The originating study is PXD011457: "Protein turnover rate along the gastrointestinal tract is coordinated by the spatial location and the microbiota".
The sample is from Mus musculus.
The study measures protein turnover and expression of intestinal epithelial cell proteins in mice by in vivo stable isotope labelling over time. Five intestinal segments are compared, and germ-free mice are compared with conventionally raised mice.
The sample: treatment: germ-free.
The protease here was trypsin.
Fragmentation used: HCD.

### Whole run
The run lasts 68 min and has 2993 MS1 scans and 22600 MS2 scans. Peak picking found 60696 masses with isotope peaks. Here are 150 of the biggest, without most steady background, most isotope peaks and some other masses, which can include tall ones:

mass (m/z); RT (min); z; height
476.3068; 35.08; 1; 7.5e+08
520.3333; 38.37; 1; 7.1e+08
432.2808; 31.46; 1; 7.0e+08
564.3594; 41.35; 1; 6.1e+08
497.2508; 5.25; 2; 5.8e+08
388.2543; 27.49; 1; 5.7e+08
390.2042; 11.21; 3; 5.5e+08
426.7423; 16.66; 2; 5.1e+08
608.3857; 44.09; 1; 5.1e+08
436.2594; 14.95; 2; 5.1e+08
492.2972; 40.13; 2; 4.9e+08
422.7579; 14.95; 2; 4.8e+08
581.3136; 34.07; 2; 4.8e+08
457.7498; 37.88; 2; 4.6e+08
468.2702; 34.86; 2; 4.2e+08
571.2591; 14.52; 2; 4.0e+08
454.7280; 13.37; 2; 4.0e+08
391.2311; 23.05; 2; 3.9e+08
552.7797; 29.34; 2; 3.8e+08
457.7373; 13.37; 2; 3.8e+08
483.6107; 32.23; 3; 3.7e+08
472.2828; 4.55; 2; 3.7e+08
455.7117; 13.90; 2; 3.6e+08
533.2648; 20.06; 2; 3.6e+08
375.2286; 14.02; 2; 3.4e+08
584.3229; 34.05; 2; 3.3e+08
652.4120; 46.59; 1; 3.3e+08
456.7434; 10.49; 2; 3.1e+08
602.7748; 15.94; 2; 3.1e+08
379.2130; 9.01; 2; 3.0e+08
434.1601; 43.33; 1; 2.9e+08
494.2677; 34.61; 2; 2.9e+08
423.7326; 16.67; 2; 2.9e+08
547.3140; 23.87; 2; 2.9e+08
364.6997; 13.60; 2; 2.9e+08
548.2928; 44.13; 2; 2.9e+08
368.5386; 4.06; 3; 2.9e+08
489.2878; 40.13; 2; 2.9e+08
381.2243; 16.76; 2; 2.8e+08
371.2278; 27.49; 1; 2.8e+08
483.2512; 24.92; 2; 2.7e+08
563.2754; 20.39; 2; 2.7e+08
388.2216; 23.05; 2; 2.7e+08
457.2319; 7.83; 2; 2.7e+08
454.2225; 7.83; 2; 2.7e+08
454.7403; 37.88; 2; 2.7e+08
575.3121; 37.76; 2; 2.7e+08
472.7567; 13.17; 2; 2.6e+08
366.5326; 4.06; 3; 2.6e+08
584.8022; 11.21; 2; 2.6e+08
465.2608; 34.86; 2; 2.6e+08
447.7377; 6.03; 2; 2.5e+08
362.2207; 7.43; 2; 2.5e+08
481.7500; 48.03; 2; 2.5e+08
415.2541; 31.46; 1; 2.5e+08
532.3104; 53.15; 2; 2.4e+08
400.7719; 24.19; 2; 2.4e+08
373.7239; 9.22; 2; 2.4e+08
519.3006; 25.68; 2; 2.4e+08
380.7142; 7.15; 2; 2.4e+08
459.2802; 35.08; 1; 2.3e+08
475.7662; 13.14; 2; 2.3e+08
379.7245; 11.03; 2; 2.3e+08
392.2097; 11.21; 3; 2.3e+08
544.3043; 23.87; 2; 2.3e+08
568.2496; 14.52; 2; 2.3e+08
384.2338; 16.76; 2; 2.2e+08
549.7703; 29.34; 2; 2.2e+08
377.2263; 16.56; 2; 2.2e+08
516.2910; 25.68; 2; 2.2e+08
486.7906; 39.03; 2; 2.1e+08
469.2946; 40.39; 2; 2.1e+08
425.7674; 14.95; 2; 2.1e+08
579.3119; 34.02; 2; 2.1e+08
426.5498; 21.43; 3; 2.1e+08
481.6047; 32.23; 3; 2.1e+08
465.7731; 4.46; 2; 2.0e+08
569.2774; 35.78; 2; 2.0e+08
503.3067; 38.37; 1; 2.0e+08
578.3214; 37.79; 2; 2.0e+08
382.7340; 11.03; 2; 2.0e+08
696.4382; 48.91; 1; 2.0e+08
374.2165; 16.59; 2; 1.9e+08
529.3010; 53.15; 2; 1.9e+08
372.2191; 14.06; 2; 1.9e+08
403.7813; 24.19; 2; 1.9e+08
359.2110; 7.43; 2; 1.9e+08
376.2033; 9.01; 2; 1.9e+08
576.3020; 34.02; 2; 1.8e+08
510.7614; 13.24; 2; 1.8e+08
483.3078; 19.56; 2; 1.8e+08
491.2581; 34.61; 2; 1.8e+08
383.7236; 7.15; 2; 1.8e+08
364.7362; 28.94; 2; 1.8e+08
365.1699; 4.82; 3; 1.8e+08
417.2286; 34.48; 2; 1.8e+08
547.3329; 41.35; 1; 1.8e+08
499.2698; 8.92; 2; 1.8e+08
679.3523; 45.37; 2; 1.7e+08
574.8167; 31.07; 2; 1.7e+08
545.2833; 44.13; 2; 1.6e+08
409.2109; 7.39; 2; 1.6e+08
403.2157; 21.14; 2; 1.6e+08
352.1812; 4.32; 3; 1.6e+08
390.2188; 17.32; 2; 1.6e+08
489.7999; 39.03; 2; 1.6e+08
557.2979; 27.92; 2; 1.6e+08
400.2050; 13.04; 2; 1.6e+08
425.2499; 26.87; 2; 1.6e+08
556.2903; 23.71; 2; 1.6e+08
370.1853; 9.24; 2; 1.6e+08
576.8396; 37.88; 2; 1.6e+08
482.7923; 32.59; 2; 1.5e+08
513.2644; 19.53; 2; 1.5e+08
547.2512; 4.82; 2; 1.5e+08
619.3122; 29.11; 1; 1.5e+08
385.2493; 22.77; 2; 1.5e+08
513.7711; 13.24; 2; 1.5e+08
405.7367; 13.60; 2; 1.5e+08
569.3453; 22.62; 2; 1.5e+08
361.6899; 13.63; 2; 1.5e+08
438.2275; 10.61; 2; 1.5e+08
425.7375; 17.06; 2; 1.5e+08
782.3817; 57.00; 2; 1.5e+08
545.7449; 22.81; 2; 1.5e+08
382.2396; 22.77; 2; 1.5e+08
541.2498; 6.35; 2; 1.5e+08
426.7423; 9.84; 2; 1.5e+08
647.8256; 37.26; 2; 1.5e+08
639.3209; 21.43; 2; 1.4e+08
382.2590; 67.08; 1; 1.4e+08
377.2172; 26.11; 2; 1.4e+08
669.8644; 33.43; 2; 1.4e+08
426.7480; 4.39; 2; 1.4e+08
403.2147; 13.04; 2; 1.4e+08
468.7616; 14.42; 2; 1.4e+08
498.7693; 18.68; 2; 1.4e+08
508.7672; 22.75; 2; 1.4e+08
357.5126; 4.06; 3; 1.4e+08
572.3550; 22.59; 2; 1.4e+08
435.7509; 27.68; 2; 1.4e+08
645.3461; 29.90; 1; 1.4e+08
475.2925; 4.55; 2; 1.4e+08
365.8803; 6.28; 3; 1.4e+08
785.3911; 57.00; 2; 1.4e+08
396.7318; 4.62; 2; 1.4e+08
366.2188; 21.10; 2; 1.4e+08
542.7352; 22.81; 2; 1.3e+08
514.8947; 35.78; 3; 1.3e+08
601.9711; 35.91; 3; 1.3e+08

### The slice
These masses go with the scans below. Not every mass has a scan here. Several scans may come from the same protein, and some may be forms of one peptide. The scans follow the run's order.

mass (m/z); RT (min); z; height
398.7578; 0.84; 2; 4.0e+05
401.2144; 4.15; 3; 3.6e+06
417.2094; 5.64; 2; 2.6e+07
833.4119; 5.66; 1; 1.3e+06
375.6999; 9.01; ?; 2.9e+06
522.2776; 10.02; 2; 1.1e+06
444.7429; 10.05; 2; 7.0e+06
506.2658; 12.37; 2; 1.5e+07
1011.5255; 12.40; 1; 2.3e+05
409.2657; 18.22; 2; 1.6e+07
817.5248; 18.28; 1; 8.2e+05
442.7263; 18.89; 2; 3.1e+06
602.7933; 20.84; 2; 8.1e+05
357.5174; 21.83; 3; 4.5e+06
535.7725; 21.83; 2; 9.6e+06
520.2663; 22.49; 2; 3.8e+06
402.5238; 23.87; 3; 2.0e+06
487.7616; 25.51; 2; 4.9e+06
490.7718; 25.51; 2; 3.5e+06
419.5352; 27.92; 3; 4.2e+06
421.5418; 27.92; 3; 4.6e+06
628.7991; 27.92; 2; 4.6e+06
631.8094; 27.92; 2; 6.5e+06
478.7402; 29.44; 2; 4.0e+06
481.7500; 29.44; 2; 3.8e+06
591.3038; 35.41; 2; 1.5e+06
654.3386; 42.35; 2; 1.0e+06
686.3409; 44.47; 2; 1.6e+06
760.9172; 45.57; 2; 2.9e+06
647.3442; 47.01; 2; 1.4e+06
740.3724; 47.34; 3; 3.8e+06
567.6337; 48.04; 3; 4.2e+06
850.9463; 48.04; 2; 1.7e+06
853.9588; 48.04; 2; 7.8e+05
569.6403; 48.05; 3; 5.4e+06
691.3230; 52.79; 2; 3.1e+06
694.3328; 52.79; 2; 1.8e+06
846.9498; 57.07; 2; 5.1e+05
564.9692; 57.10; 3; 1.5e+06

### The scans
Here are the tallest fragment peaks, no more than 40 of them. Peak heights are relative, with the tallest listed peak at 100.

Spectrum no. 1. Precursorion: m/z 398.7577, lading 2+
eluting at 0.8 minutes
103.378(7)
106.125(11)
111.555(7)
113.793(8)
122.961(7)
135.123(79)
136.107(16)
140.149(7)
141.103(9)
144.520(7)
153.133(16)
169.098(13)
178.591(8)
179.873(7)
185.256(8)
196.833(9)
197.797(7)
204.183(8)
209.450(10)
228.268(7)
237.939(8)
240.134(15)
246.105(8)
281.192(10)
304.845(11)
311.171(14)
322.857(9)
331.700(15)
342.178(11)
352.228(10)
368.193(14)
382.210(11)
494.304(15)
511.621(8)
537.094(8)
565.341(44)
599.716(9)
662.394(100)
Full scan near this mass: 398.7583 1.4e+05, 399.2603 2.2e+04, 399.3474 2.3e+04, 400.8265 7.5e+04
Candidates, best first: {"K[Label:13C(6)]PAAAAGAK[Label:13C(6)]": 0.99}
What each peak is:
- 662.394: y8
- 135.123: y1-H2O
- 565.341: y7
- 153.133: y1
- 136.107: y1-NH3
- 331.700: y8(2+)
- 494.304: y6
- 240.134: int(PAA)
- 311.171: int(PAAA)
- 169.098: int(PA)
- 382.210: int(PAAAA)
- 352.228: y4
- 281.192: y3
- 141.103: int(PA-CO)
- 204.183: a2

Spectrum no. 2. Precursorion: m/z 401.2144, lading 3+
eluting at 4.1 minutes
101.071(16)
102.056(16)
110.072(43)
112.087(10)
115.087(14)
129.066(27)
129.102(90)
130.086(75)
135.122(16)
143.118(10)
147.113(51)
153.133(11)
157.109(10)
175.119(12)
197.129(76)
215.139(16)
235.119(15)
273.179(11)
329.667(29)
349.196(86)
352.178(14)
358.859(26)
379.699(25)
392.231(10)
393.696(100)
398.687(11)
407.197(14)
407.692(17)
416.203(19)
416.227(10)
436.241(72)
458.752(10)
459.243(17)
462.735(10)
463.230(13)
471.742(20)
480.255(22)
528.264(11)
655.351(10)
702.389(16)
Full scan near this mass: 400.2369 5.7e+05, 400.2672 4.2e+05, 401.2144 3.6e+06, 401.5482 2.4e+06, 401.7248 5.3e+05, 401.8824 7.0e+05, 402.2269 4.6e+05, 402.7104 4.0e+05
Candidates, best first: {"EIQERQRDK": 0.99}
What each peak is:
- 129.102: y1-H2O
- 130.086: y1-NH3
- 147.113: y1
- 480.255: y7(2+)
- 471.742: y7-NH3(2+)
- 101.071: Imm-Q
- 215.139: a2
- 102.056: a1
- 528.264: b8(2+)
- 112.087: Imm-R-NH3
- 416.227: y6(2+)

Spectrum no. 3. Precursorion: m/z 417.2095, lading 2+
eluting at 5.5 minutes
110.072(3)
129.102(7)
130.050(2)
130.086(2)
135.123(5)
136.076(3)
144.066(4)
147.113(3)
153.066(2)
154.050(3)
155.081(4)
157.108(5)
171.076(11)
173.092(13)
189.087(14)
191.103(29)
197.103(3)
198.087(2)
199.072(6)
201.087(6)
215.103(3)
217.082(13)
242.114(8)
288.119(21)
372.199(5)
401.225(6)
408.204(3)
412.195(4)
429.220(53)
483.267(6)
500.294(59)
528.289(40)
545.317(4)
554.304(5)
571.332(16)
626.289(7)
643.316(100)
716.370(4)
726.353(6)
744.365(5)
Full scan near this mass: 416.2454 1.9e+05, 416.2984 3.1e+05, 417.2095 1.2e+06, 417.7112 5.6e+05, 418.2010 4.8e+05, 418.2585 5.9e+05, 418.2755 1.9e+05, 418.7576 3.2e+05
Candidates, best first: {"RGTGGVDTA": 0.99}
What each peak is:
- 643.316: b7
- 500.294: a6
- 429.220: b5
- 528.289: b6
- 191.103: y2
- 288.119: y3-H2O
- 189.087: int(DT-CO)
- 217.082: int(DT)
- 173.092: y2-H2O
- 626.289: b7-NH3
- 401.225: a5
- 199.072: int(DT-H2O)
- 726.353: b8-H2O
- 372.199: b4
- 744.365: b8
- 716.370: a8
- 412.195: b5-NH3
- 197.103: b2-NH3
- 408.204: p-H2O(2+)
- 215.103: int(VD)

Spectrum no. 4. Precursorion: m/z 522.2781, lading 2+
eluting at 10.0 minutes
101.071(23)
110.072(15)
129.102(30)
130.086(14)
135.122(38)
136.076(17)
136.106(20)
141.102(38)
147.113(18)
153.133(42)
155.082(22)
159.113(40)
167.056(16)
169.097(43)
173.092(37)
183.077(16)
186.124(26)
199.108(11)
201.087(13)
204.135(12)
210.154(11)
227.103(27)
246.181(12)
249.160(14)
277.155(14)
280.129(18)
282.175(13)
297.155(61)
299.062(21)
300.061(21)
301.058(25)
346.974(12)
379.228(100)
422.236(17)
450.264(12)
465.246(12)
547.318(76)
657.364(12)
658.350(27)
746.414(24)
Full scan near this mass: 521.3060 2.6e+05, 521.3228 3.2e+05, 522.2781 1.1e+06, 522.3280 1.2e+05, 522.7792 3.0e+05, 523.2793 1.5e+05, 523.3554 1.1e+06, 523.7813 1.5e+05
Candidates, best first: {"EAPAQPAPEK[Label:13C(6)]": 0.99}
What each peak is:
- 379.228: y3
- 547.318: y5
- 297.155: int(PAQ)
- 169.097: int(AP)
- 153.133: y1
- 141.102: int(AP-CO)
- 135.122: y1-H2O
- 173.092: a2
- 227.103: int(PE)
- 658.350: y6-NH3
- 746.414: y7
- 101.071: Imm-Q
- 136.106: y1-NH3
- 280.129: b3-H2O
- 422.236: y8(2+)
- 183.077: b2-H2O
- 282.175: y2
- 201.087: b2
- 450.264: y4
- 465.246: int(PAQPA)
- 657.364: y6-H2O
- 199.108: int(PE-CO)

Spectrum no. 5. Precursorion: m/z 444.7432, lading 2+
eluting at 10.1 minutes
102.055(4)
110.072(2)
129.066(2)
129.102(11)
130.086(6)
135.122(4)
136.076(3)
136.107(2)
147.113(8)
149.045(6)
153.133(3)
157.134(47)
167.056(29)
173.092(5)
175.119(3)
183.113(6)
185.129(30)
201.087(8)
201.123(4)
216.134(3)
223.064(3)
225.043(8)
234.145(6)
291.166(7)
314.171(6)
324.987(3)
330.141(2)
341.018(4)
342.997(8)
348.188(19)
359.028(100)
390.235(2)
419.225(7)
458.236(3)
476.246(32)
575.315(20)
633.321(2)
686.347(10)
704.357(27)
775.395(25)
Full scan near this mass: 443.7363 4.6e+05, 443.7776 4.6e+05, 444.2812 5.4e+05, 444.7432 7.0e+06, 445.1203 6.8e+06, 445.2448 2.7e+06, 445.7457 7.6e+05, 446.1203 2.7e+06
Candidates, best first: {"IAEVGAGGSK": 0.99}
What each peak is:
- 157.134: a2
- 476.246: y6
- 185.129: b2
- 704.357: y8
- 775.395: y9
- 575.315: y7
- 348.188: y4
- 129.102: y1-H2O
- 686.347: y8-H2O
- 147.113: y1
- 201.087: int(AE)
- 291.166: y3
- 419.225: y5
- 314.171: b3
- 130.086: y1-NH3
- 234.145: y2
- 173.092: int(AE-CO)
- 102.055: Imm-E
- 216.134: y2-H2O
- 458.236: y6-H2O
- 129.066: int(GA)

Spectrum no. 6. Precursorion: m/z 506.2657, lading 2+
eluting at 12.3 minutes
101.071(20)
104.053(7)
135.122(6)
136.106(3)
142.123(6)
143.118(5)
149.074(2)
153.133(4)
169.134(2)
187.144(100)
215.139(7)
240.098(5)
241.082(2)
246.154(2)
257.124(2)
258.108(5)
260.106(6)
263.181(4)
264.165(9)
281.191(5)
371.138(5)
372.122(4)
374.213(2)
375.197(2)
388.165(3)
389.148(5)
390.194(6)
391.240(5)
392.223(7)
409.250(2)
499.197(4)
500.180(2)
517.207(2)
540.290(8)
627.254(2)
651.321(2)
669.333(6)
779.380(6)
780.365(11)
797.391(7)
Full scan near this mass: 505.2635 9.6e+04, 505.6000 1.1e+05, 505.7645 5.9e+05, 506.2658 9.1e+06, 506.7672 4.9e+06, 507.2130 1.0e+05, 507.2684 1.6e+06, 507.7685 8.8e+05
Candidates, best first: {"TIQEMQQK[Label:13C(6)]": 0.99}
What each peak is:
- 187.144: a2
- 101.071: Imm-Q
- 780.365: y6-NH3
- 264.165: y2-NH3
- 540.290: y4
- 392.223: y3-NH3
- 797.391: y6
- 104.053: Imm-M
- 215.139: b2
- 260.106: int(MQ)
- 390.194: y6-H2O(2+)
- 669.333: y5
- 135.122: y1-H2O
- 779.380: y6-H2O
- 371.138: int(QEM-H2O)
- 258.108: int(QE)
- 281.191: y2
- 391.240: y3-H2O
- 389.148: int(QEM)
- 240.098: int(QE-H2O)
- 263.181: y2-H2O
- 153.133: y1
- 388.165: int(MQQ)
- 136.106: y1-NH3
- 257.124: int(QQ)
- 409.250: y3
- 517.207: int(QEMQ)
- 651.321: y5-H2O

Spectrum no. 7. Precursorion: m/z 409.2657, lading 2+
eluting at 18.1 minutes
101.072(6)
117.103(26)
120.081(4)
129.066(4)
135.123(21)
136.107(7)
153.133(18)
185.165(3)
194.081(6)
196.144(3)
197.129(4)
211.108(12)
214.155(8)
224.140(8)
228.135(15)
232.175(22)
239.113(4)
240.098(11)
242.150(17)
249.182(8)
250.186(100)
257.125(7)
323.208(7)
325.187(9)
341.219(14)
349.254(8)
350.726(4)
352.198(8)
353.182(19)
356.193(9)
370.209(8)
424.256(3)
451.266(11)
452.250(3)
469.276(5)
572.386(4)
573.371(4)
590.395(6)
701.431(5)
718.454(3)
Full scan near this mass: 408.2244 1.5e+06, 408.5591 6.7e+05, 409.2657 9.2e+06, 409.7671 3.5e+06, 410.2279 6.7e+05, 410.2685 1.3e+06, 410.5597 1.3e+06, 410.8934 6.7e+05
Candidates, best first: {"VQQLVPK[Label:13C(6)]": 0.99}
What each peak is:
- 250.186: y2
- 232.175: y2-H2O
- 135.123: y1-H2O
- 153.133: y1
- 242.150: int(QL)
- 228.135: b2
- 341.219: int(QLV)
- 211.108: b2-NH3
- 451.266: b4-H2O
- 356.193: b3
- 349.254: y3
- 214.155: int(QL-CO)
- 370.209: int(QQL)
- 257.125: int(QQ)
- 136.107: y1-NH3
- 101.072: Imm-Q
- 590.395: y5
- 701.431: y6-NH3
- 469.276: b4
- 197.129: int(VP)
- 573.371: y5-NH3
- 452.250: b4-NH3
- 718.454: y6

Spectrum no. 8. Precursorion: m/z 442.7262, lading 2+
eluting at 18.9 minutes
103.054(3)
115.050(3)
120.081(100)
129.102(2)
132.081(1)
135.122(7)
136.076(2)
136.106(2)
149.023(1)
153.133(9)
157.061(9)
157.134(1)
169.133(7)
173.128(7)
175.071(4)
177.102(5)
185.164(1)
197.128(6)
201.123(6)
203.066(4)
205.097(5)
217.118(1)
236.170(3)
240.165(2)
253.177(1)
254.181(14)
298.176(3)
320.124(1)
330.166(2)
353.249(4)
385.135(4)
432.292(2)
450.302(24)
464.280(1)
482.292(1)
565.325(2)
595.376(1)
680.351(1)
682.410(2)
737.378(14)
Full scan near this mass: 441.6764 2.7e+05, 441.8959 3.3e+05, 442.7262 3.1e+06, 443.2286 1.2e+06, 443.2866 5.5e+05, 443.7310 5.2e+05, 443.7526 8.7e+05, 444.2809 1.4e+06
Candidates, best first: {"FGDDPVTK[Label:13C(6)]": 0.99}
What each peak is:
- 120.081: Imm-F
- 450.302: y4
- 254.181: y2
- 737.378: y7
- 153.133: y1
- 169.133: int(PV-CO)
- 173.128: int(VT-CO)
- 135.122: y1-H2O
- 201.123: int(VT)
- 197.128: int(PV)
- 177.102: a2
- 205.097: b2
- 353.249: y3
- 385.135: int(GDDP)
- 236.170: y2-H2O
- 298.176: int(PVT)
- 432.292: y4-H2O
- 136.106: y1-NH3
- 565.325: y5
- 320.124: b3
- 680.351: y6

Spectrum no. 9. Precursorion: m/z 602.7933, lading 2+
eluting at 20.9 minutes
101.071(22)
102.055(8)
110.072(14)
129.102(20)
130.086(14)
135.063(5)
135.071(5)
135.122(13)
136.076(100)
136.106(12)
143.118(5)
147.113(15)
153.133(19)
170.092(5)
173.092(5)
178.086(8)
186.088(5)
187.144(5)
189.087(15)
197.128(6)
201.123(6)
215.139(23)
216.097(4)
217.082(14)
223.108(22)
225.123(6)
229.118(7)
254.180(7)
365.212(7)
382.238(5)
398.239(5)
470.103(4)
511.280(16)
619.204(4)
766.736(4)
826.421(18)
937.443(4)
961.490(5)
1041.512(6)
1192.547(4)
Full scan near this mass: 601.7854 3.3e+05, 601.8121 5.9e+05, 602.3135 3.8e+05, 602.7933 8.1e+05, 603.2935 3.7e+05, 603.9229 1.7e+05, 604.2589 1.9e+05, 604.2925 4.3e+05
Candidates, best first: {"YSQSDLEQTK[Label:13C(6)]": 0.99}
What each peak is:
- 136.076: Imm-Y
- 223.108: a2
- 101.071: Imm-Q
- 153.133: y1
- 826.421: y7
- 511.280: y4
- 135.122: y1-H2O
- 136.106: y1-NH3
- 102.055: Imm-E
- 229.118: int(DL)
- 254.180: y2
- 365.212: y3-NH3
- 1041.512: y9
- 201.123: int(DL-CO)
- 382.238: y3
- 216.097: int(SQ)

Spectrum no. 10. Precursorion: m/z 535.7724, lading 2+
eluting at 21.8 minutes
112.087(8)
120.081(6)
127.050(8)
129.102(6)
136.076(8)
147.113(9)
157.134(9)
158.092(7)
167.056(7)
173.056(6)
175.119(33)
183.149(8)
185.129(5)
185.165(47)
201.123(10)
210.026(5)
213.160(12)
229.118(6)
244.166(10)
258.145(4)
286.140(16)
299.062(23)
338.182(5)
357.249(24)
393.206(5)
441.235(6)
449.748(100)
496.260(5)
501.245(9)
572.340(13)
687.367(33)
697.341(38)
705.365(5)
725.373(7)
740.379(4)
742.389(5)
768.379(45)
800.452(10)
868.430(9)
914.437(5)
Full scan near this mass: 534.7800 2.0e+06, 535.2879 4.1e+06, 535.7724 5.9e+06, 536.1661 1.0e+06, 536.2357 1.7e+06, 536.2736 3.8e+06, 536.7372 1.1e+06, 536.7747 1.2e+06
Candidates, best first: {"GDLAGRYYR": 0.99}
What each peak is:
- 449.748: y7(2+)
- 768.379: y6-NH3
- 697.341: y5-NH3
- 175.119: y1
- 286.140: b3
- 201.123: int(DL-CO)
- 157.134: int(LA-CO)
- 501.245: y3
- 136.076: Imm-Y
- 112.087: Imm-R-NH3
- 158.092: y1-NH3
- 441.235: y7-NH3(2+)
- 173.056: b2
- 229.118: int(DL)
- 185.129: int(LA)
- 393.206: y6(2+)
- 338.182: y2
- 258.145: a3

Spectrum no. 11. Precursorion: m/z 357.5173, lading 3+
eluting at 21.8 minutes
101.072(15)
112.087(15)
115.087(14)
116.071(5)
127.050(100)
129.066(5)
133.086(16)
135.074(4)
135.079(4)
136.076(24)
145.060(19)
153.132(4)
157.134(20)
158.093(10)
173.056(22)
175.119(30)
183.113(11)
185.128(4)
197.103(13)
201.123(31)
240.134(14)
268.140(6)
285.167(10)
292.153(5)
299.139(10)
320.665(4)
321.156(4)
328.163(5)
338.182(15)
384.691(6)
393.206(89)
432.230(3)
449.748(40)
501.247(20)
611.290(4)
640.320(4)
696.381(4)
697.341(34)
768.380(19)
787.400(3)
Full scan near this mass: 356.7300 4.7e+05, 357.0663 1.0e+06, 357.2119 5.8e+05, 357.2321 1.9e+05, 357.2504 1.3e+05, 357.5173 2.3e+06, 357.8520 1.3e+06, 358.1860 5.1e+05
The same neutral mass as scan 10, in a different charge state and at about the same time. The peaks in common include that scan's b2, y1, y2, y3, y6(2+) and y7(2+).
Candidates, best first: {"GDLAGRYYR": 0.99}
What each peak is:
- 393.206: y6(2+)
- 449.748: y7(2+)
- 697.341: y5-NH3
- 175.119: y1
- 136.076: Imm-Y
- 173.056: b2
- 501.247: y3
- 157.134: int(LA-CO)
- 768.380: y6-NH3
- 145.060: a2
- 101.072: int(AG-CO)
- 338.182: y2
- 112.087: Imm-R-NH3
- 158.093: y1-NH3
- 285.167: int(AGR)
- 384.691: y6-NH3(2+)
- 129.066: int(AG)
- 320.665: y4-NH3(2+)
- 185.128: int(LA)
- 640.320: y4-NH3
- 321.156: y2-NH3

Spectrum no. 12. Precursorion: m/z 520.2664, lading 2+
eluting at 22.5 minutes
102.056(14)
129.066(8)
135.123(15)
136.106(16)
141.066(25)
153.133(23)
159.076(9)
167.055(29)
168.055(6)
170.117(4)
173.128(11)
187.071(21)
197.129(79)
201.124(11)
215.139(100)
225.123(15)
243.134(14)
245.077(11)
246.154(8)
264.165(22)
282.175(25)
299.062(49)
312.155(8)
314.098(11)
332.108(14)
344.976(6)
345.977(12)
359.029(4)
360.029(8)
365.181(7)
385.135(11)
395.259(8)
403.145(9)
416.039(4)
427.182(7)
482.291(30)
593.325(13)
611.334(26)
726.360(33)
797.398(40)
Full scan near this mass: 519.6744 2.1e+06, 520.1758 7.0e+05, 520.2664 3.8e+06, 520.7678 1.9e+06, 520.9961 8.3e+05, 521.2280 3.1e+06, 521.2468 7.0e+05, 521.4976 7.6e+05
Candidates, best first: {"ELADESLEK[Label:13C(6)]": 0.99}
What each peak is:
- 215.139: a2
- 797.398: y7
- 726.360: y6
- 482.291: y4
- 611.334: y5
- 282.175: y2
- 153.133: y1
- 264.165: y2-H2O
- 187.071: int(AD)
- 136.106: y1-NH3
- 225.123: b2-H2O
- 135.123: y1-H2O
- 243.134: b2
- 332.108: int(DES)
- 102.056: a1
- 593.325: y5-H2O
- 314.098: int(DES-H2O)
- 173.128: int(SL-CO)
- 245.077: int(DE)
- 201.124: int(SL)
- 403.145: int(ADES)
- 159.076: int(AD-CO)
- 395.259: y3

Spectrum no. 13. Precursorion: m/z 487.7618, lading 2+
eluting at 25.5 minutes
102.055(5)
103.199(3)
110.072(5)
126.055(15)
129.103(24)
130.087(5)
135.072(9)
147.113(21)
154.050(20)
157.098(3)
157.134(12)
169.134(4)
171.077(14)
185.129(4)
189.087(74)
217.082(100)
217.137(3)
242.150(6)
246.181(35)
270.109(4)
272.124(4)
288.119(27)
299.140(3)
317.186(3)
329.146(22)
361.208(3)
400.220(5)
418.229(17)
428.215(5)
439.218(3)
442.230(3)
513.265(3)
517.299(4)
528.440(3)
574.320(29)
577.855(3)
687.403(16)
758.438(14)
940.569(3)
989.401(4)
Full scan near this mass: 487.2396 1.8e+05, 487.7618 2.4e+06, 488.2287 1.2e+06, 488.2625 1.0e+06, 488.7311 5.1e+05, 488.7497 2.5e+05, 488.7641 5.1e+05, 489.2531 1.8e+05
Candidates, best first: {"SEALGVGDVK": 0.99}
What each peak is:
- 217.082: b2
- 189.087: a2
- 246.181: y2
- 574.320: y6
- 288.119: b3
- 129.103: y1-H2O
- 329.146: int(GVGD)
- 147.113: y1
- 418.229: y4
- 687.403: y7
- 758.438: y8
- 157.134: int(AL-CO)
- 242.150: int(ALG)
- 400.220: y4-H2O
- 102.055: Imm-E
- 130.087: y1-NH3
- 272.124: int(VGD)
- 185.129: int(AL)
- 517.299: y5
- 270.109: b3-H2O
- 361.208: y3
- 157.098: int(GV)

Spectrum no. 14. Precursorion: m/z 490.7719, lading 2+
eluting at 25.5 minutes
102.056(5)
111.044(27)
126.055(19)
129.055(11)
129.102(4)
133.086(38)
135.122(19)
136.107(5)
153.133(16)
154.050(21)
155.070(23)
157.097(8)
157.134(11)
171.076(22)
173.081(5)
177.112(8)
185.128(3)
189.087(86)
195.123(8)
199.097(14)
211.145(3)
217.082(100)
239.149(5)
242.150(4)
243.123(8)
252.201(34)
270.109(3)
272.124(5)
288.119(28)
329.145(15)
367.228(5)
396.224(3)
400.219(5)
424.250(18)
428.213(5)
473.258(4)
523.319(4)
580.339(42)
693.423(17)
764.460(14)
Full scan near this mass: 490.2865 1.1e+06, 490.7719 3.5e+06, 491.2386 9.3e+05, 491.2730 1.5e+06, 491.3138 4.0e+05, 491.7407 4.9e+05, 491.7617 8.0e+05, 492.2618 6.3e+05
Relative to scan 13, this peptide measures about 6.02 Da heavier. The peaks in common include that scan's b2 and b3. Shifted by that mass: scan 13's y1 to 153.133, y2 to 252.201, y3 to 367.228, y4 to 424.250, y5 to 523.319.
Candidates, best first: {"SEALGVGDVK[Label:13C(6)]": 0.99}
What each peak is:
- 217.082: b2
- 189.087: a2
- 580.339: y6
- 252.201: y2
- 288.119: b3
- 135.122: y1-H2O
- 424.250: y4
- 693.423: y7
- 153.133: y1
- 329.145: int(GVGD)
- 764.460: y8
- 157.134: int(AL-CO)
- 157.097: int(GV)
- 272.124: int(VGD)
- 367.228: y3
- 136.107: y1-NH3
- 102.056: Imm-E
- 129.102: int(GV-CO)
- 523.319: y5
- 242.150: int(ALG)
- 270.109: b3-H2O
- 185.128: int(AL)

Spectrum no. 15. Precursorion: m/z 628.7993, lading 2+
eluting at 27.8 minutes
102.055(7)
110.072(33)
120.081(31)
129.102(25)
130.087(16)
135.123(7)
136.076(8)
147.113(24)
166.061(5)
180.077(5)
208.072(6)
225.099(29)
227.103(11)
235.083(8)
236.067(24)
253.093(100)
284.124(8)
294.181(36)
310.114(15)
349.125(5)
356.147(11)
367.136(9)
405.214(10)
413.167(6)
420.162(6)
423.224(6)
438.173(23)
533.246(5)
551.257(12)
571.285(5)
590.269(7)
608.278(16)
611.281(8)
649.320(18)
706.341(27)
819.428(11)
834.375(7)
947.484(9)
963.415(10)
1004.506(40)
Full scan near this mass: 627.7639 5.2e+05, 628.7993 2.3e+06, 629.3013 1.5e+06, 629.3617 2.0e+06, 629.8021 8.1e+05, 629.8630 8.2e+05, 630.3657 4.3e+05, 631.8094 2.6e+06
Candidates, best first: {"DHGGALGPEEFK": 0.99}
What each peak is:
- 253.093: b2
- 1004.506: y10
- 294.181: y2
- 110.072: Imm-H
- 120.081: Imm-F
- 225.099: a2
- 706.341: y6
- 129.102: y1-H2O
- 147.113: y1
- 438.173: b5
- 649.320: y5
- 130.087: y1-NH3
- 608.278: b7
- 310.114: b3
- 551.257: b6
- 356.147: int(PEE)
- 227.103: int(PE)
- 819.428: y7
- 405.214: y3-H2O
- 963.415: b10
- 367.136: b4
- 947.484: y9
- 284.124: int(GPE)
- 235.083: b2-H2O
- 834.375: b9
- 102.055: Imm-E
- 590.269: b7-H2O
- 420.162: b5-H2O
- 413.167: int(GPEE)
- 423.224: y3
- 349.125: b4-H2O
- 571.285: y11(2+)
- 533.246: b6-H2O

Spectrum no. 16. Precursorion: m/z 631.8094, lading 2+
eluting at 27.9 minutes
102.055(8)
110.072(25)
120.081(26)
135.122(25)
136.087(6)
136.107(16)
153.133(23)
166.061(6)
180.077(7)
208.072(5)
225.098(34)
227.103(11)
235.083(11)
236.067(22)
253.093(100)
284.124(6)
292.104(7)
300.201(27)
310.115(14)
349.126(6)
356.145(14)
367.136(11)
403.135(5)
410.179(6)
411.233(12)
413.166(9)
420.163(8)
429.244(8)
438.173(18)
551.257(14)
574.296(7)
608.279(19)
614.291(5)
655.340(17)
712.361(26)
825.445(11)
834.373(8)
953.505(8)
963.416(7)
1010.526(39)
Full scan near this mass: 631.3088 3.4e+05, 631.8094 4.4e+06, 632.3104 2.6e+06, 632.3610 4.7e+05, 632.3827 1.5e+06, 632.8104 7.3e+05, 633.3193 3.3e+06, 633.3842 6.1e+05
Against scan 15, the neutral mass is about 6.02 Da heavier. The peaks in common include scan 15's b2, b3, b4, b5, b6, b7, b9 and b10. Moved by the same mass: scan 15's y1 to 153.133, y2 to 300.201, y3 to 429.244, y5 to 655.340, y6 to 712.361.
Candidates, best first: {"DHGGALGPEEFK[Label:13C(6)]": 0.99}
What each peak is:
- 253.093: b2
- 1010.526: y10
- 225.098: a2
- 300.201: y2
- 712.361: y6
- 120.081: Imm-F
- 135.122: y1-H2O
- 110.072: Imm-H
- 153.133: y1
- 608.279: b7
- 438.173: b5
- 655.340: y5
- 136.107: y1-NH3
- 356.145: int(PEE)
- 310.115: b3
- 551.257: b6
- 411.233: y3-H2O
- 825.445: y7
- 235.083: b2-H2O
- 227.103: int(PE)
- 367.136: b4
- 413.166: int(GPEE)
- 953.505: y9
- 420.163: b5-H2O
- 429.244: y3
- 102.055: Imm-E
- 834.373: b9
- 574.296: y11(2+)
- 292.104: b3-H2O
- 963.416: b10
- 284.124: int(GPE)
- 410.179: a5
- 349.126: b4-H2O

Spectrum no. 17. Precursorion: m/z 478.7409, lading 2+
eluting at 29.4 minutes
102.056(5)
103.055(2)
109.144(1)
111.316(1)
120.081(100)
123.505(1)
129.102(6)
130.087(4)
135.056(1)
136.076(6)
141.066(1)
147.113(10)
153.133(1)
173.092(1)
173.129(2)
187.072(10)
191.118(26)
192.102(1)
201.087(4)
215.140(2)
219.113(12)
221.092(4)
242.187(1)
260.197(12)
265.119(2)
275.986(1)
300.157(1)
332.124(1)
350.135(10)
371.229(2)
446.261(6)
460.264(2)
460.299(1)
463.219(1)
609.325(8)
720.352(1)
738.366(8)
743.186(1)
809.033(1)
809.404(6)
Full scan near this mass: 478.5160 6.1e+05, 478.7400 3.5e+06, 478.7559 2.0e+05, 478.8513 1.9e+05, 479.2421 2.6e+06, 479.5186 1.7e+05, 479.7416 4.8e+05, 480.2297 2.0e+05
Candidates, best first: {"FAEYGEIK": 0.99}
What each peak is:
- 120.081: Imm-F
- 191.118: a2
- 260.197: y2
- 219.113: b2
- 350.135: int(EYG)
- 187.072: int(GE)
- 147.113: y1
- 738.366: y6
- 609.325: y5
- 129.102: y1-H2O
- 809.404: y7
- 136.076: Imm-Y
- 446.261: y4
- 102.056: Imm-E
- 130.087: y1-NH3
- 221.092: int(YG)
- 201.087: int(AE)
- 371.229: y3-H2O
- 720.352: y6-H2O
- 173.092: int(AE-CO)
- 332.124: int(EYG-H2O)
- 463.219: int(YGEI)
- 300.157: int(GEI)
- 242.187: y2-H2O

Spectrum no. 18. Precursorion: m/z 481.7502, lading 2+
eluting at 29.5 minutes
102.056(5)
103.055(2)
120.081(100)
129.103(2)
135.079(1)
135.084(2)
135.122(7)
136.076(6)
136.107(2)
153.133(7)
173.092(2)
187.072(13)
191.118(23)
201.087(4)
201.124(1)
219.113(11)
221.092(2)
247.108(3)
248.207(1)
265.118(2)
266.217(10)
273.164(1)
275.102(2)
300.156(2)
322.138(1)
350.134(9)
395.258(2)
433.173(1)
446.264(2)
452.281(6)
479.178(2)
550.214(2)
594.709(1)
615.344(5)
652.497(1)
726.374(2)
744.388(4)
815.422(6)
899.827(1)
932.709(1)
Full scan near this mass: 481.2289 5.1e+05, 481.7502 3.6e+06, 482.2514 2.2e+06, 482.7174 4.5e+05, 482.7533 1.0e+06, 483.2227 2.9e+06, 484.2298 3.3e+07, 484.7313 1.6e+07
Compared with scan 17, the neutral mass is about 6.02 Da heavier. The peaks in common include scan 17's b2. Shifted by that mass: scan 17's y1 to 153.133, y2 to 266.217, y4 to 452.281, y5 to 615.344, y6 to 744.388.
Candidates, best first: {"FAEYGEIK[Label:13C(6)]": 0.99}
What each peak is:
- 120.081: Imm-F
- 191.118: a2
- 187.072: int(GE)
- 219.113: b2
- 266.217: y2
- 350.134: int(EYG)
- 153.133: y1
- 135.122: y1-H2O
- 136.076: Imm-Y
- 452.281: y4
- 815.422: y7
- 102.056: Imm-E
- 615.344: y5
- 201.087: int(AE)
- 744.388: y6
- 479.178: int(EYGE)
- 221.092: int(YG)
- 136.107: y1-NH3
- 726.374: y6-H2O
- 173.092: int(AE-CO)
- 395.258: y3
- 300.156: int(GEI)
- 248.207: y2-H2O

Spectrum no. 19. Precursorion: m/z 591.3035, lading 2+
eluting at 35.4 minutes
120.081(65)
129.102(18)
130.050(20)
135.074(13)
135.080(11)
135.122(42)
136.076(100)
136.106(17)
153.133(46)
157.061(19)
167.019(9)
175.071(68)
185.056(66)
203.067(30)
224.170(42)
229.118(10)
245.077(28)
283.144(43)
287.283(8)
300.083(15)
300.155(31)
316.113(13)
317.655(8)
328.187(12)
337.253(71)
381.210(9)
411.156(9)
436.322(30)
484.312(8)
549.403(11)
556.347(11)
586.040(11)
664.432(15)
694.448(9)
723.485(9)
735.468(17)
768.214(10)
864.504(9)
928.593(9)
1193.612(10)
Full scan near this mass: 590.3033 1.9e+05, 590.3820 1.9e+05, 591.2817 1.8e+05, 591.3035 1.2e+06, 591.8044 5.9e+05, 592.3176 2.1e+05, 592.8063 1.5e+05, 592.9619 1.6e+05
Candidates, best first: {"DSDEADLVLAK[Label:13C(6)]": 0.99}
What each peak is:
- 337.253: y3
- 175.071: a2
- 185.056: b2-H2O
- 153.133: y1
- 135.122: y1-H2O
- 224.170: y2
- 300.155: int(ADL)
- 203.067: b2
- 436.322: y4
- 245.077: int(DE)
- 735.468: y7
- 136.106: y1-NH3
- 300.083: b3-H2O
- 664.432: y6
- 316.113: int(DEA)
- 328.187: int(DLV)
- 549.403: y5
- 229.118: int(DL)
- 864.504: y8

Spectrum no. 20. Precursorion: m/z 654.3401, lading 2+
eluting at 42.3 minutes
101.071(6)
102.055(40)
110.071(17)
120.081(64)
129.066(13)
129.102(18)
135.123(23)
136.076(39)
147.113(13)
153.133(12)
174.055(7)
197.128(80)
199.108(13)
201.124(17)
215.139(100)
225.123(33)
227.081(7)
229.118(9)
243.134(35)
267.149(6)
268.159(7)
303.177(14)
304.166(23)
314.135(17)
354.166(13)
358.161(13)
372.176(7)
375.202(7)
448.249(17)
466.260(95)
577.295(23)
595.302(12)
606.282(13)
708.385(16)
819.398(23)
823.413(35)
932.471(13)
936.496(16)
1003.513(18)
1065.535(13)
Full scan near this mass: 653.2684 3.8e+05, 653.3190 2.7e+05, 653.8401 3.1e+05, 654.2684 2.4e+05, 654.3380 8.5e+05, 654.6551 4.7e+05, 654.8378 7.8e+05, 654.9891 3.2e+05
Candidates, best first: {"EIEIDIEPTDK[Label:13C(6)]": 0.99}
What each peak is:
- 215.139: a2
- 466.260: y4
- 102.055: a1
- 243.134: b2
- 823.413: y7
- 225.123: b2-H2O
- 135.123: y1-H2O
- 577.295: y5-H2O
- 448.249: y4-H2O
- 201.124: int(ID-CO)
- 314.135: int(PTD)
- 936.496: y8
- 708.385: y6
- 1065.535: y9
- 358.161: int(EID)
- 354.166: b3-H2O
- 199.108: int(PT)
- 595.302: y5
- 153.133: y1
- 229.118: int(ID)
- 268.159: y2
- 372.176: b3

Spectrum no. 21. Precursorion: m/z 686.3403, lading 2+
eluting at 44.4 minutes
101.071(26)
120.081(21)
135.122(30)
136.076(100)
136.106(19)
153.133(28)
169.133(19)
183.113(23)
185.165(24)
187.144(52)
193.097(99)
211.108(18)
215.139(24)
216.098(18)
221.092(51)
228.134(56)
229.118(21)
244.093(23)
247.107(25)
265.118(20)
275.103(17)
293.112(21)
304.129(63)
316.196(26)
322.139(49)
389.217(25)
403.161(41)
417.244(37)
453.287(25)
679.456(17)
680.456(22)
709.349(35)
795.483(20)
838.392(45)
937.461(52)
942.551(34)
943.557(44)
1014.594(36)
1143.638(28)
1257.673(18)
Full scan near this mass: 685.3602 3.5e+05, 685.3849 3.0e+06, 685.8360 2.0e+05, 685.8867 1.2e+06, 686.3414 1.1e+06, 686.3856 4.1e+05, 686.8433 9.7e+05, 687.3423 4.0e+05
Candidates, best first: {"GYTLVEYETYK[Label:13C(6)]": 0.99}
What each peak is:
- 136.076: Imm-Y
- 193.097: a2
- 304.129: b3-H2O
- 187.144: int(TL-CO)
- 937.461: y7
- 221.092: b2
- 322.139: b3
- 838.392: y6
- 417.244: y3
- 709.349: y5
- 135.122: y1-H2O
- 153.133: y1
- 316.196: y2
- 247.107: int(YT-H2O)
- 215.139: int(TL)
- 229.118: int(VE)
- 293.112: int(EY)
- 265.118: int(YT)
- 136.106: y1-NH3
- 211.108: int(VE-H2O)
- 275.103: int(EY-H2O)

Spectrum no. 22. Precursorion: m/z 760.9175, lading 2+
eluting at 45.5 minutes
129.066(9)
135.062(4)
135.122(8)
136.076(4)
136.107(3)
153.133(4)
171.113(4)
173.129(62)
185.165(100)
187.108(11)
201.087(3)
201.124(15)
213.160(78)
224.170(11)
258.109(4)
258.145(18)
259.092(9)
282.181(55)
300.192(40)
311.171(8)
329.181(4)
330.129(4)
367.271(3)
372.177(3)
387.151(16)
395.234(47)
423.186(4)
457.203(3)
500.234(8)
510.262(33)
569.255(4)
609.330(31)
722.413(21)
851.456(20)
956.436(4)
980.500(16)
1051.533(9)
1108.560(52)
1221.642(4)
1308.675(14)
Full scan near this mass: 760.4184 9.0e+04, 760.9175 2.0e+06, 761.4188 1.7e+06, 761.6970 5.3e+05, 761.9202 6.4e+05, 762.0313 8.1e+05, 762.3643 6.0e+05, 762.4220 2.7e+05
Candidates, best first: {"LVSIGAEEIVDGNAK[Label:13C(6)]": 0.99}
What each peak is:
- 185.165: a2
- 213.160: b2
- 173.129: int(SI-CO)
- 282.181: b3-H2O
- 1108.560: y11
- 395.234: y4
- 300.192: b3
- 510.262: y5
- 609.330: y6
- 722.413: y7
- 851.456: y8
- 258.145: int(SIG)
- 980.500: y9
- 387.151: int(GAEE)
- 201.124: int(SI)
- 1308.675: y13
- 224.170: y2
- 187.108: int(VS)
- 259.092: int(EE)
- 129.066: int(GA)
- 1051.533: y10
- 135.122: y1-H2O
- 171.113: int(IG)
- 258.109: int(GAE)
- 1221.642: y12
- 153.133: y1
- 329.181: int(SIGA)
- 330.129: int(AEE)
- 201.087: int(AE)
- 136.107: y1-NH3
- 372.177: int(EEI)

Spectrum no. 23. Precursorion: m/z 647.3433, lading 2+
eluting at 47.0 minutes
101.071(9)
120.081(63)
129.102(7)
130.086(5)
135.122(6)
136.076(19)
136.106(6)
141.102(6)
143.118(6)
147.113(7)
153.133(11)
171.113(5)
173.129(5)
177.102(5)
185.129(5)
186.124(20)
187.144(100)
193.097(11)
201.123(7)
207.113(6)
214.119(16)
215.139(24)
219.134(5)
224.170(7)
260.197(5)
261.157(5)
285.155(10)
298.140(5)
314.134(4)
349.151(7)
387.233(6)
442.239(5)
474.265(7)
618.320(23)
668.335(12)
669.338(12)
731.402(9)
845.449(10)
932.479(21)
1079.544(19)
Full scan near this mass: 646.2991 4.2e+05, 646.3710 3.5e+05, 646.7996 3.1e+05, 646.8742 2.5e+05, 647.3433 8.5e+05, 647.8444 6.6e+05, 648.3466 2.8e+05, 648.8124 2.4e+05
Candidates, best first: {"TLFSNLGSSYAK[Label:13C(6)]": 0.99}
What each peak is:
- 187.144: a2
- 120.081: Imm-F
- 215.139: b2
- 618.320: y6
- 932.479: y9
- 136.076: Imm-Y
- 1079.544: y10
- 153.133: y1
- 285.155: int(NLG)
- 845.449: y8
- 731.402: y7
- 474.265: y4
- 224.170: y2
- 349.151: int(FSN)
- 135.122: y1-H2O
- 143.118: int(LG-CO)
- 136.106: y1-NH3
- 387.233: y3
- 171.113: int(LG)

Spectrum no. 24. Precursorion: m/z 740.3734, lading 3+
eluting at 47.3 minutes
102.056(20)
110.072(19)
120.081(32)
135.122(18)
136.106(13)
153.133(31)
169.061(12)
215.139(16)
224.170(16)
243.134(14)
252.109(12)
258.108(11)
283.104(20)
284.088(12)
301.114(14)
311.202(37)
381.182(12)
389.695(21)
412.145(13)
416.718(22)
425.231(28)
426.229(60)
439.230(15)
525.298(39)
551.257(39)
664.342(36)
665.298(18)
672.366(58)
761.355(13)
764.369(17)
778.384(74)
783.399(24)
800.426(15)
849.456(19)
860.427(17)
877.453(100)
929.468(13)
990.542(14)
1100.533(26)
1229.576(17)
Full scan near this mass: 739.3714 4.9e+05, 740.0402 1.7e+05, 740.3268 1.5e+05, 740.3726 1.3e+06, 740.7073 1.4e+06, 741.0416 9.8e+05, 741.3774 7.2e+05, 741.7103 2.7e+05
Candidates, best first: {"LGEHNINVLEGNEQFVDSAK[Label:13C(6)]": 0.99}
What each peak is:
- 877.453: b8
- 778.384: b7
- 426.229: y4
- 672.366: y6
- 551.257: b5
- 525.298: y5
- 311.202: y3
- 664.342: b6
- 120.081: Imm-F
- 153.133: y1
- 1100.533: y10
- 783.399: y7-NH3
- 389.695: b7(2+)
- 283.104: int(EGN-H2O)
- 102.056: Imm-E
- 110.072: Imm-H
- 849.456: a8
- 135.122: y1-H2O
- 860.427: b8-NH3
- 1229.576: y11
- 215.139: int(LE-CO)
- 224.170: y2
- 800.426: y7
- 439.230: b8(2+)
- 990.542: b9
- 243.134: int(LE)
- 301.114: int(EGN)
- 929.468: y8
- 136.106: y1-NH3
- 761.355: b7-NH3
- 252.109: int(HN)
- 381.182: b7-NH3(2+)
- 258.108: int(EQ)

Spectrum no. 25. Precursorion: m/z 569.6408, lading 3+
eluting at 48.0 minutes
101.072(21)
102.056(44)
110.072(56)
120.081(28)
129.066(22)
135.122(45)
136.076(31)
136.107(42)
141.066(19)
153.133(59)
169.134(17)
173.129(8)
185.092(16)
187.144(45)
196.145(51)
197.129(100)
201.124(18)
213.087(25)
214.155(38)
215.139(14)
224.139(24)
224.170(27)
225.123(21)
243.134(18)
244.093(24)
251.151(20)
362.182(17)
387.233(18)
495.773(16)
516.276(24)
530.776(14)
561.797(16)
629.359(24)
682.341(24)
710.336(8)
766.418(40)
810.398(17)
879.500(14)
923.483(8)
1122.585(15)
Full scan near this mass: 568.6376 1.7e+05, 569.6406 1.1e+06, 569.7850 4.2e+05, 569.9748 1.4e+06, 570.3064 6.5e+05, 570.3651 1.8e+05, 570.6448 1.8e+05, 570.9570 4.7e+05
Candidates, best first: {"QLETIDQLHLEYAK[Label:13C(6)]": 0.99}
What each peak is:
- 197.129: int(TI-H2O)
- 153.133: y1
- 110.072: Imm-H
- 187.144: int(TI-CO)
- 135.122: y1-H2O
- 102.056: Imm-E
- 136.107: y1-NH3
- 766.418: y6
- 214.155: a2
- 136.076: Imm-Y
- 224.170: y2
- 629.359: y5
- 224.139: b2-H2O
- 682.341: b6-H2O
- 516.276: y4
- 244.093: int(DQ)
- 225.123: b2-NH3
- 101.072: a1
- 251.151: int(LH)
- 243.134: int(LE)
- 387.233: y3
- 810.398: b7-H2O
- 561.797: y9(2+)
- 495.773: y8-NH3(2+)
- 1122.585: y9
- 879.500: y7
- 530.776: b9-H2O(2+)
- 215.139: int(TI)
- 923.483: b8-H2O

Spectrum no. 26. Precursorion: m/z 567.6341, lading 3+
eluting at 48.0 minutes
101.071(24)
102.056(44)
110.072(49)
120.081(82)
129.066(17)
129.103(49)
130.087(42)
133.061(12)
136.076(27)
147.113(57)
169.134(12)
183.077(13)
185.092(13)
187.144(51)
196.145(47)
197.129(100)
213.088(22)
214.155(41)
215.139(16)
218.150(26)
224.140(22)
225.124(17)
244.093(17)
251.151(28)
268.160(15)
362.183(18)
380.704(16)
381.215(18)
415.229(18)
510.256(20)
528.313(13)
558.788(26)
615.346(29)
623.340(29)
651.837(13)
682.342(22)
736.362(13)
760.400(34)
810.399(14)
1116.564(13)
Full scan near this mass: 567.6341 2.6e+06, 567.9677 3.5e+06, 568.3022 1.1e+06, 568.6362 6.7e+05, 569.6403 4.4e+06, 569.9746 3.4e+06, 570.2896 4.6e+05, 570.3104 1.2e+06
Against scan 25, the neutral mass is about 6.02 Da lighter. Shifted by that mass: that scan's y1 to 147.113, y2 to 218.150, y3 to 381.215, y4 to 510.256, y5 to 623.340.
Candidates, best first: {"QLETIDQLHLEYAK": 0.99}
What each peak is:
- 197.129: int(TI-H2O)
- 147.113: y1
- 187.144: int(TI-CO)
- 110.072: Imm-H
- 129.103: y1-H2O
- 102.056: Imm-E
- 130.087: y1-NH3
- 214.155: a2
- 760.400: y6
- 623.340: y5
- 251.151: int(LH)
- 136.076: Imm-Y
- 218.150: y2
- 558.788: y9(2+)
- 101.071: a1
- 682.342: b6-H2O
- 224.140: b2-H2O
- 510.256: y4
- 381.215: y3
- 244.093: int(DQ)
- 225.124: b2-NH3
- 215.139: int(TI)
- 380.704: y6(2+)
- 810.399: b7-H2O
- 651.837: b11-H2O(2+)
- 1116.564: y9

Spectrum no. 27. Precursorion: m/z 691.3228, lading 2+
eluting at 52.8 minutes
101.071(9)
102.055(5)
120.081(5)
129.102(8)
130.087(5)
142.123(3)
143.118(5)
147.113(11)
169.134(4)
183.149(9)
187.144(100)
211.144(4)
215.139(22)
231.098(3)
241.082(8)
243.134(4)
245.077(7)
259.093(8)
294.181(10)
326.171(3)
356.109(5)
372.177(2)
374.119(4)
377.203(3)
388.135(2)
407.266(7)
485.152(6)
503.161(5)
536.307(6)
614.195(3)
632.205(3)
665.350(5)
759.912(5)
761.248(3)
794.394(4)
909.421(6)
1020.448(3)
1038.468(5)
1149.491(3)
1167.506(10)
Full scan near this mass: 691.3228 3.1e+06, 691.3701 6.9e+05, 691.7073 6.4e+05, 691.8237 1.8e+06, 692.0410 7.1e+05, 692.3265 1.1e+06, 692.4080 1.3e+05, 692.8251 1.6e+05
Candidates, best first: {"TLEEDEEELFK": 0.99}
What each peak is:
- 187.144: a2
- 215.139: b2
- 147.113: y1
- 294.181: y2
- 1167.506: y9
- 259.093: int(EE)
- 241.082: int(EE-H2O)
- 129.102: y1-H2O
- 407.266: y3
- 245.077: int(ED)
- 909.421: y7
- 536.307: y4
- 503.161: int(EEDE)
- 130.087: y1-NH3
- 356.109: int(EED-H2O)
- 1038.468: y8
- 102.055: Imm-E
- 120.081: Imm-F
- 665.350: y5
- 243.134: int(LE)
- 374.119: int(EED)
- 794.394: y6
- 1149.491: y9-H2O
- 231.098: int(EE-CO)
- 1020.448: y8-H2O
- 326.171: b3-H2O
- 388.135: int(EEE)
- 372.177: int(LEE)

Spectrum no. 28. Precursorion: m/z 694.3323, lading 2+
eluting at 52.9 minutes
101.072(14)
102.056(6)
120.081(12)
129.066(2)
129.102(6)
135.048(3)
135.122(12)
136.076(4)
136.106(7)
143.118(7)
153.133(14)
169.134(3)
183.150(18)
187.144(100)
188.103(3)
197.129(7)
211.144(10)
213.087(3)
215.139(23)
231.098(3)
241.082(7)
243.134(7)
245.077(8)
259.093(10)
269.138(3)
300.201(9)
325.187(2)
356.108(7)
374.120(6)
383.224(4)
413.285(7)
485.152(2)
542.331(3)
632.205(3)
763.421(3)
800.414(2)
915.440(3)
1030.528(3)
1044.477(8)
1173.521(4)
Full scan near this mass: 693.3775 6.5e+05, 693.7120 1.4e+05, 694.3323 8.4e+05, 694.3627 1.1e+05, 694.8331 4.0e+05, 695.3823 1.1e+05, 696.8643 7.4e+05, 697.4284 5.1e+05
Against scan 27, the neutral mass is about 6.02 Da heavier. Shared peaks include scan 27's b2. Moved by the same mass: scan 27's y1 to 153.133, y2 to 300.201, y3 to 413.285, y4 to 542.331, y6 to 800.414.
Candidates, best first: {"TLEEDEEELFK[Label:13C(6)]": 0.99}
What each peak is:
- 187.144: a2
- 215.139: b2
- 153.133: y1
- 135.122: y1-H2O
- 120.081: Imm-F
- 259.093: int(EE)
- 300.201: y2
- 245.077: int(ED)
- 1044.477: y8
- 243.134: int(LE)
- 241.082: int(EE-H2O)
- 356.108: int(EED-H2O)
- 197.129: b2-H2O
- 413.285: y3
- 136.106: y1-NH3
- 374.120: int(EED)
- 102.056: Imm-E
- 1173.521: y9
- 915.440: y7
- 542.331: y4
- 231.098: int(EE-CO)
- 800.414: y6

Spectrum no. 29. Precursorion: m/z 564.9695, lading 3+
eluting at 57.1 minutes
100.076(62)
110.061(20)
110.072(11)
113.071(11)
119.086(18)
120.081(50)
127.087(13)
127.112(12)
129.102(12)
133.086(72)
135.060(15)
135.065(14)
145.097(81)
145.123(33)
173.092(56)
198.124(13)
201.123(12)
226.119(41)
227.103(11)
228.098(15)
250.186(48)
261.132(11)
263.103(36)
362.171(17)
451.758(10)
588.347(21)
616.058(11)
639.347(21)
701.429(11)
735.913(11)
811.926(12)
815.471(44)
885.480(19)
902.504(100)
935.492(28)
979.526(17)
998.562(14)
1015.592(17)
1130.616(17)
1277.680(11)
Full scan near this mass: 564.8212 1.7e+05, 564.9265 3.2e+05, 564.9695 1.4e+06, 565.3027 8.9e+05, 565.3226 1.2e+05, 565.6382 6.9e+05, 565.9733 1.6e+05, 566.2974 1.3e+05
Candidates, best first: {"ATGSVFDISNLDRLGK": 0.99}
What each peak is:
- 902.504: y8
- 145.097: a2
- 173.092: b2
- 120.081: Imm-F
- 815.471: y7
- 263.103: int(FD)
- 639.347: y11(2+)
- 588.347: y5
- 885.480: y8-NH3
- 362.171: int(VFD)
- 1130.616: y10
- 1015.592: y9
- 998.562: y9-NH3
- 129.102: y1-H2O
- 201.123: int(IS)
- 1277.680: y11
- 701.429: y6
- 451.758: y8(2+)

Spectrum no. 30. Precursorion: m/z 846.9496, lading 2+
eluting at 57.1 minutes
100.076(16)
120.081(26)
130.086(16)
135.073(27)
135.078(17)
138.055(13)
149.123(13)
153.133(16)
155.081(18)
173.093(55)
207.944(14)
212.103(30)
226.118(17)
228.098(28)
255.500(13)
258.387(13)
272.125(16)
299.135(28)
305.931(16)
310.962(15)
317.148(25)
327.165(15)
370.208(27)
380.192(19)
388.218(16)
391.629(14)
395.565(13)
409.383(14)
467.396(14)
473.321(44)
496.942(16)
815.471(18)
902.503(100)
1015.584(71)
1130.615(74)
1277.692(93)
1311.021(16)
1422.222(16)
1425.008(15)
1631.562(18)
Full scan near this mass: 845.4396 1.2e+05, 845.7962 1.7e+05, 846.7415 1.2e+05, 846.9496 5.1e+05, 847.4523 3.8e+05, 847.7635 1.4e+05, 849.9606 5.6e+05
The same neutral mass as scan 29, at another charge and at about the same time. Shared peaks include scan 29's b2, y7, y8, y9, y10 and y11.
Candidates, best first: {"ATGSVFDISNLDRLGK": 0.99}
What each peak is:
- 902.503: y8
- 1277.692: y11
- 1130.615: y10
- 1015.584: y9
- 173.093: b2
- 473.321: y4
- 212.103: b3-H2O
- 299.135: b4-H2O
- 120.081: Imm-F
- 317.148: b4
- 155.081: b2-H2O
- 815.471: y7
- 130.086: y1-NH3

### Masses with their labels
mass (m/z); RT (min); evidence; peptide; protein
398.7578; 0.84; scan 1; K[Label:13C(6)]PAAAAGAK[Label:13C(6)]; H1-3 (or a close relative)
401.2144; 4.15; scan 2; EIQERQRDK; Purb
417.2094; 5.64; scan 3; RGTGGVDTA; Ckmt1 (or a close relative)
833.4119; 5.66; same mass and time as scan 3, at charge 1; RGTGGVDTA; Ckmt1 (or a close relative)
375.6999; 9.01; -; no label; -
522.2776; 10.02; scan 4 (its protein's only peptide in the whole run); EAPAQPAPEK[Label:13C(6)]; Sf3a2 (rests on one peptide)
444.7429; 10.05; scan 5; IAEVGAGGSK; Purb
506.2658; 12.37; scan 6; TIQEMQQK[Label:13C(6)]; Actn4
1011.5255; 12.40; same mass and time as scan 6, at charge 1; TIQEMQQK[Label:13C(6)]; Actn4
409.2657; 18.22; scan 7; VQQLVPK[Label:13C(6)]; Actn4
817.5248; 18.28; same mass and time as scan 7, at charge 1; VQQLVPK[Label:13C(6)]; Actn4
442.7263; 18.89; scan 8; FGDDPVTK[Label:13C(6)]; Acss2
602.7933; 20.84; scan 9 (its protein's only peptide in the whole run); YSQSDLEQTK[Label:13C(6)]; Smc1a (rests on one peptide)
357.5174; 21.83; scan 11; GDLAGRYYR; Ckmt1
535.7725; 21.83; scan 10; GDLAGRYYR; Ckmt1
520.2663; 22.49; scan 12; ELADESLEK[Label:13C(6)]; Acss2
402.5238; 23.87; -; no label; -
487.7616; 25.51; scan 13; SEALGVGDVK; Tes
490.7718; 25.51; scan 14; SEALGVGDVK[Label:13C(6)]; Tes
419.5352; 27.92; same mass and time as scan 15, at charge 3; DHGGALGPEEFK; Actn4
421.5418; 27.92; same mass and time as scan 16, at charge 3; DHGGALGPEEFK[Label:13C(6)]; Actn4
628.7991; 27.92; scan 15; DHGGALGPEEFK; Actn4
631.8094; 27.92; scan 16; DHGGALGPEEFK[Label:13C(6)]; Actn4
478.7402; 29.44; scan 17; FAEYGEIK; Rbm8a
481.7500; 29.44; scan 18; FAEYGEIK[Label:13C(6)]; Rbm8a
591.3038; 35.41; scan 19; DSDEADLVLAK[Label:13C(6)]; Cbx3
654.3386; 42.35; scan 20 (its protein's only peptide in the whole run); EIEIDIEPTDK[Label:13C(6)]; Nedd8 (rests on one peptide)
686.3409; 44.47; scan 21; GYTLVEYETYK[Label:13C(6)]; Rbm8a
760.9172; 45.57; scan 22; LVSIGAEEIVDGNAK[Label:13C(6)]; Actn4
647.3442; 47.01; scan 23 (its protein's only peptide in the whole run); TLFSNLGSSYAK[Label:13C(6)]; Fam3d (rests on one peptide)
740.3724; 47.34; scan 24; LGEHNINVLEGNEQFVDSAK[Label:13C(6)]; Prss2
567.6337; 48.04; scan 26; QLETIDQLHLEYAK; Actn4
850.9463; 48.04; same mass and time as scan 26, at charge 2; QLETIDQLHLEYAK; Actn4
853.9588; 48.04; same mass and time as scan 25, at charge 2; QLETIDQLHLEYAK[Label:13C(6)]; Actn4
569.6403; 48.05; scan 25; QLETIDQLHLEYAK[Label:13C(6)]; Actn4
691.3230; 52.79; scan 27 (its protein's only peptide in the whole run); TLEEDEEELFK; Ranbp1 (rests on one peptide)
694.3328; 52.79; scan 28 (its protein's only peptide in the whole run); TLEEDEEELFK[Label:13C(6)]; Ranbp1 (rests on one peptide)
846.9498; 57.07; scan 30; ATGSVFDISNLDRLGK; Ckmt1
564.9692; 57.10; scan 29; ATGSVFDISNLDRLGK; Ckmt1

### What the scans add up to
- Scans 2 and 5: 2 peptides of Transcriptional regulator protein Pur-beta (Purb, O35295). These scans cover residues 73-82 and 293-301 of its 324 residues.
- Scans 3, 10, 11, 29 and 30: 3 peptides of Creatine kinase U-type, mitochondrial (Ckmt1, P30275). These scans cover residues 201-209 and 354-378 of its 418 residues. 1 of the peptides could also come from a close relative.
- Scans 6, 7, 15, 16, 22, 25 and 26: 5 peptides of Alpha-actinin-4 (Actn4, P57780). These scans cover residues 127-141, 325-332, 523-536, 627-633 and 781-792 of its 912 residues.
- Scans 8 and 12: 2 peptides of Acetyl-coenzyme A synthetase, cytoplasmic (Acss2, Q9QXG4). These scans cover residues 228-236 and 419-426 of its 701 residues.
- Scans 17, 18 and 21: 2 peptides of RNA-binding protein 8A (Rbm8a, Q9CWZ3). These scans cover residues 93-100 and 115-125 of its 174 residues.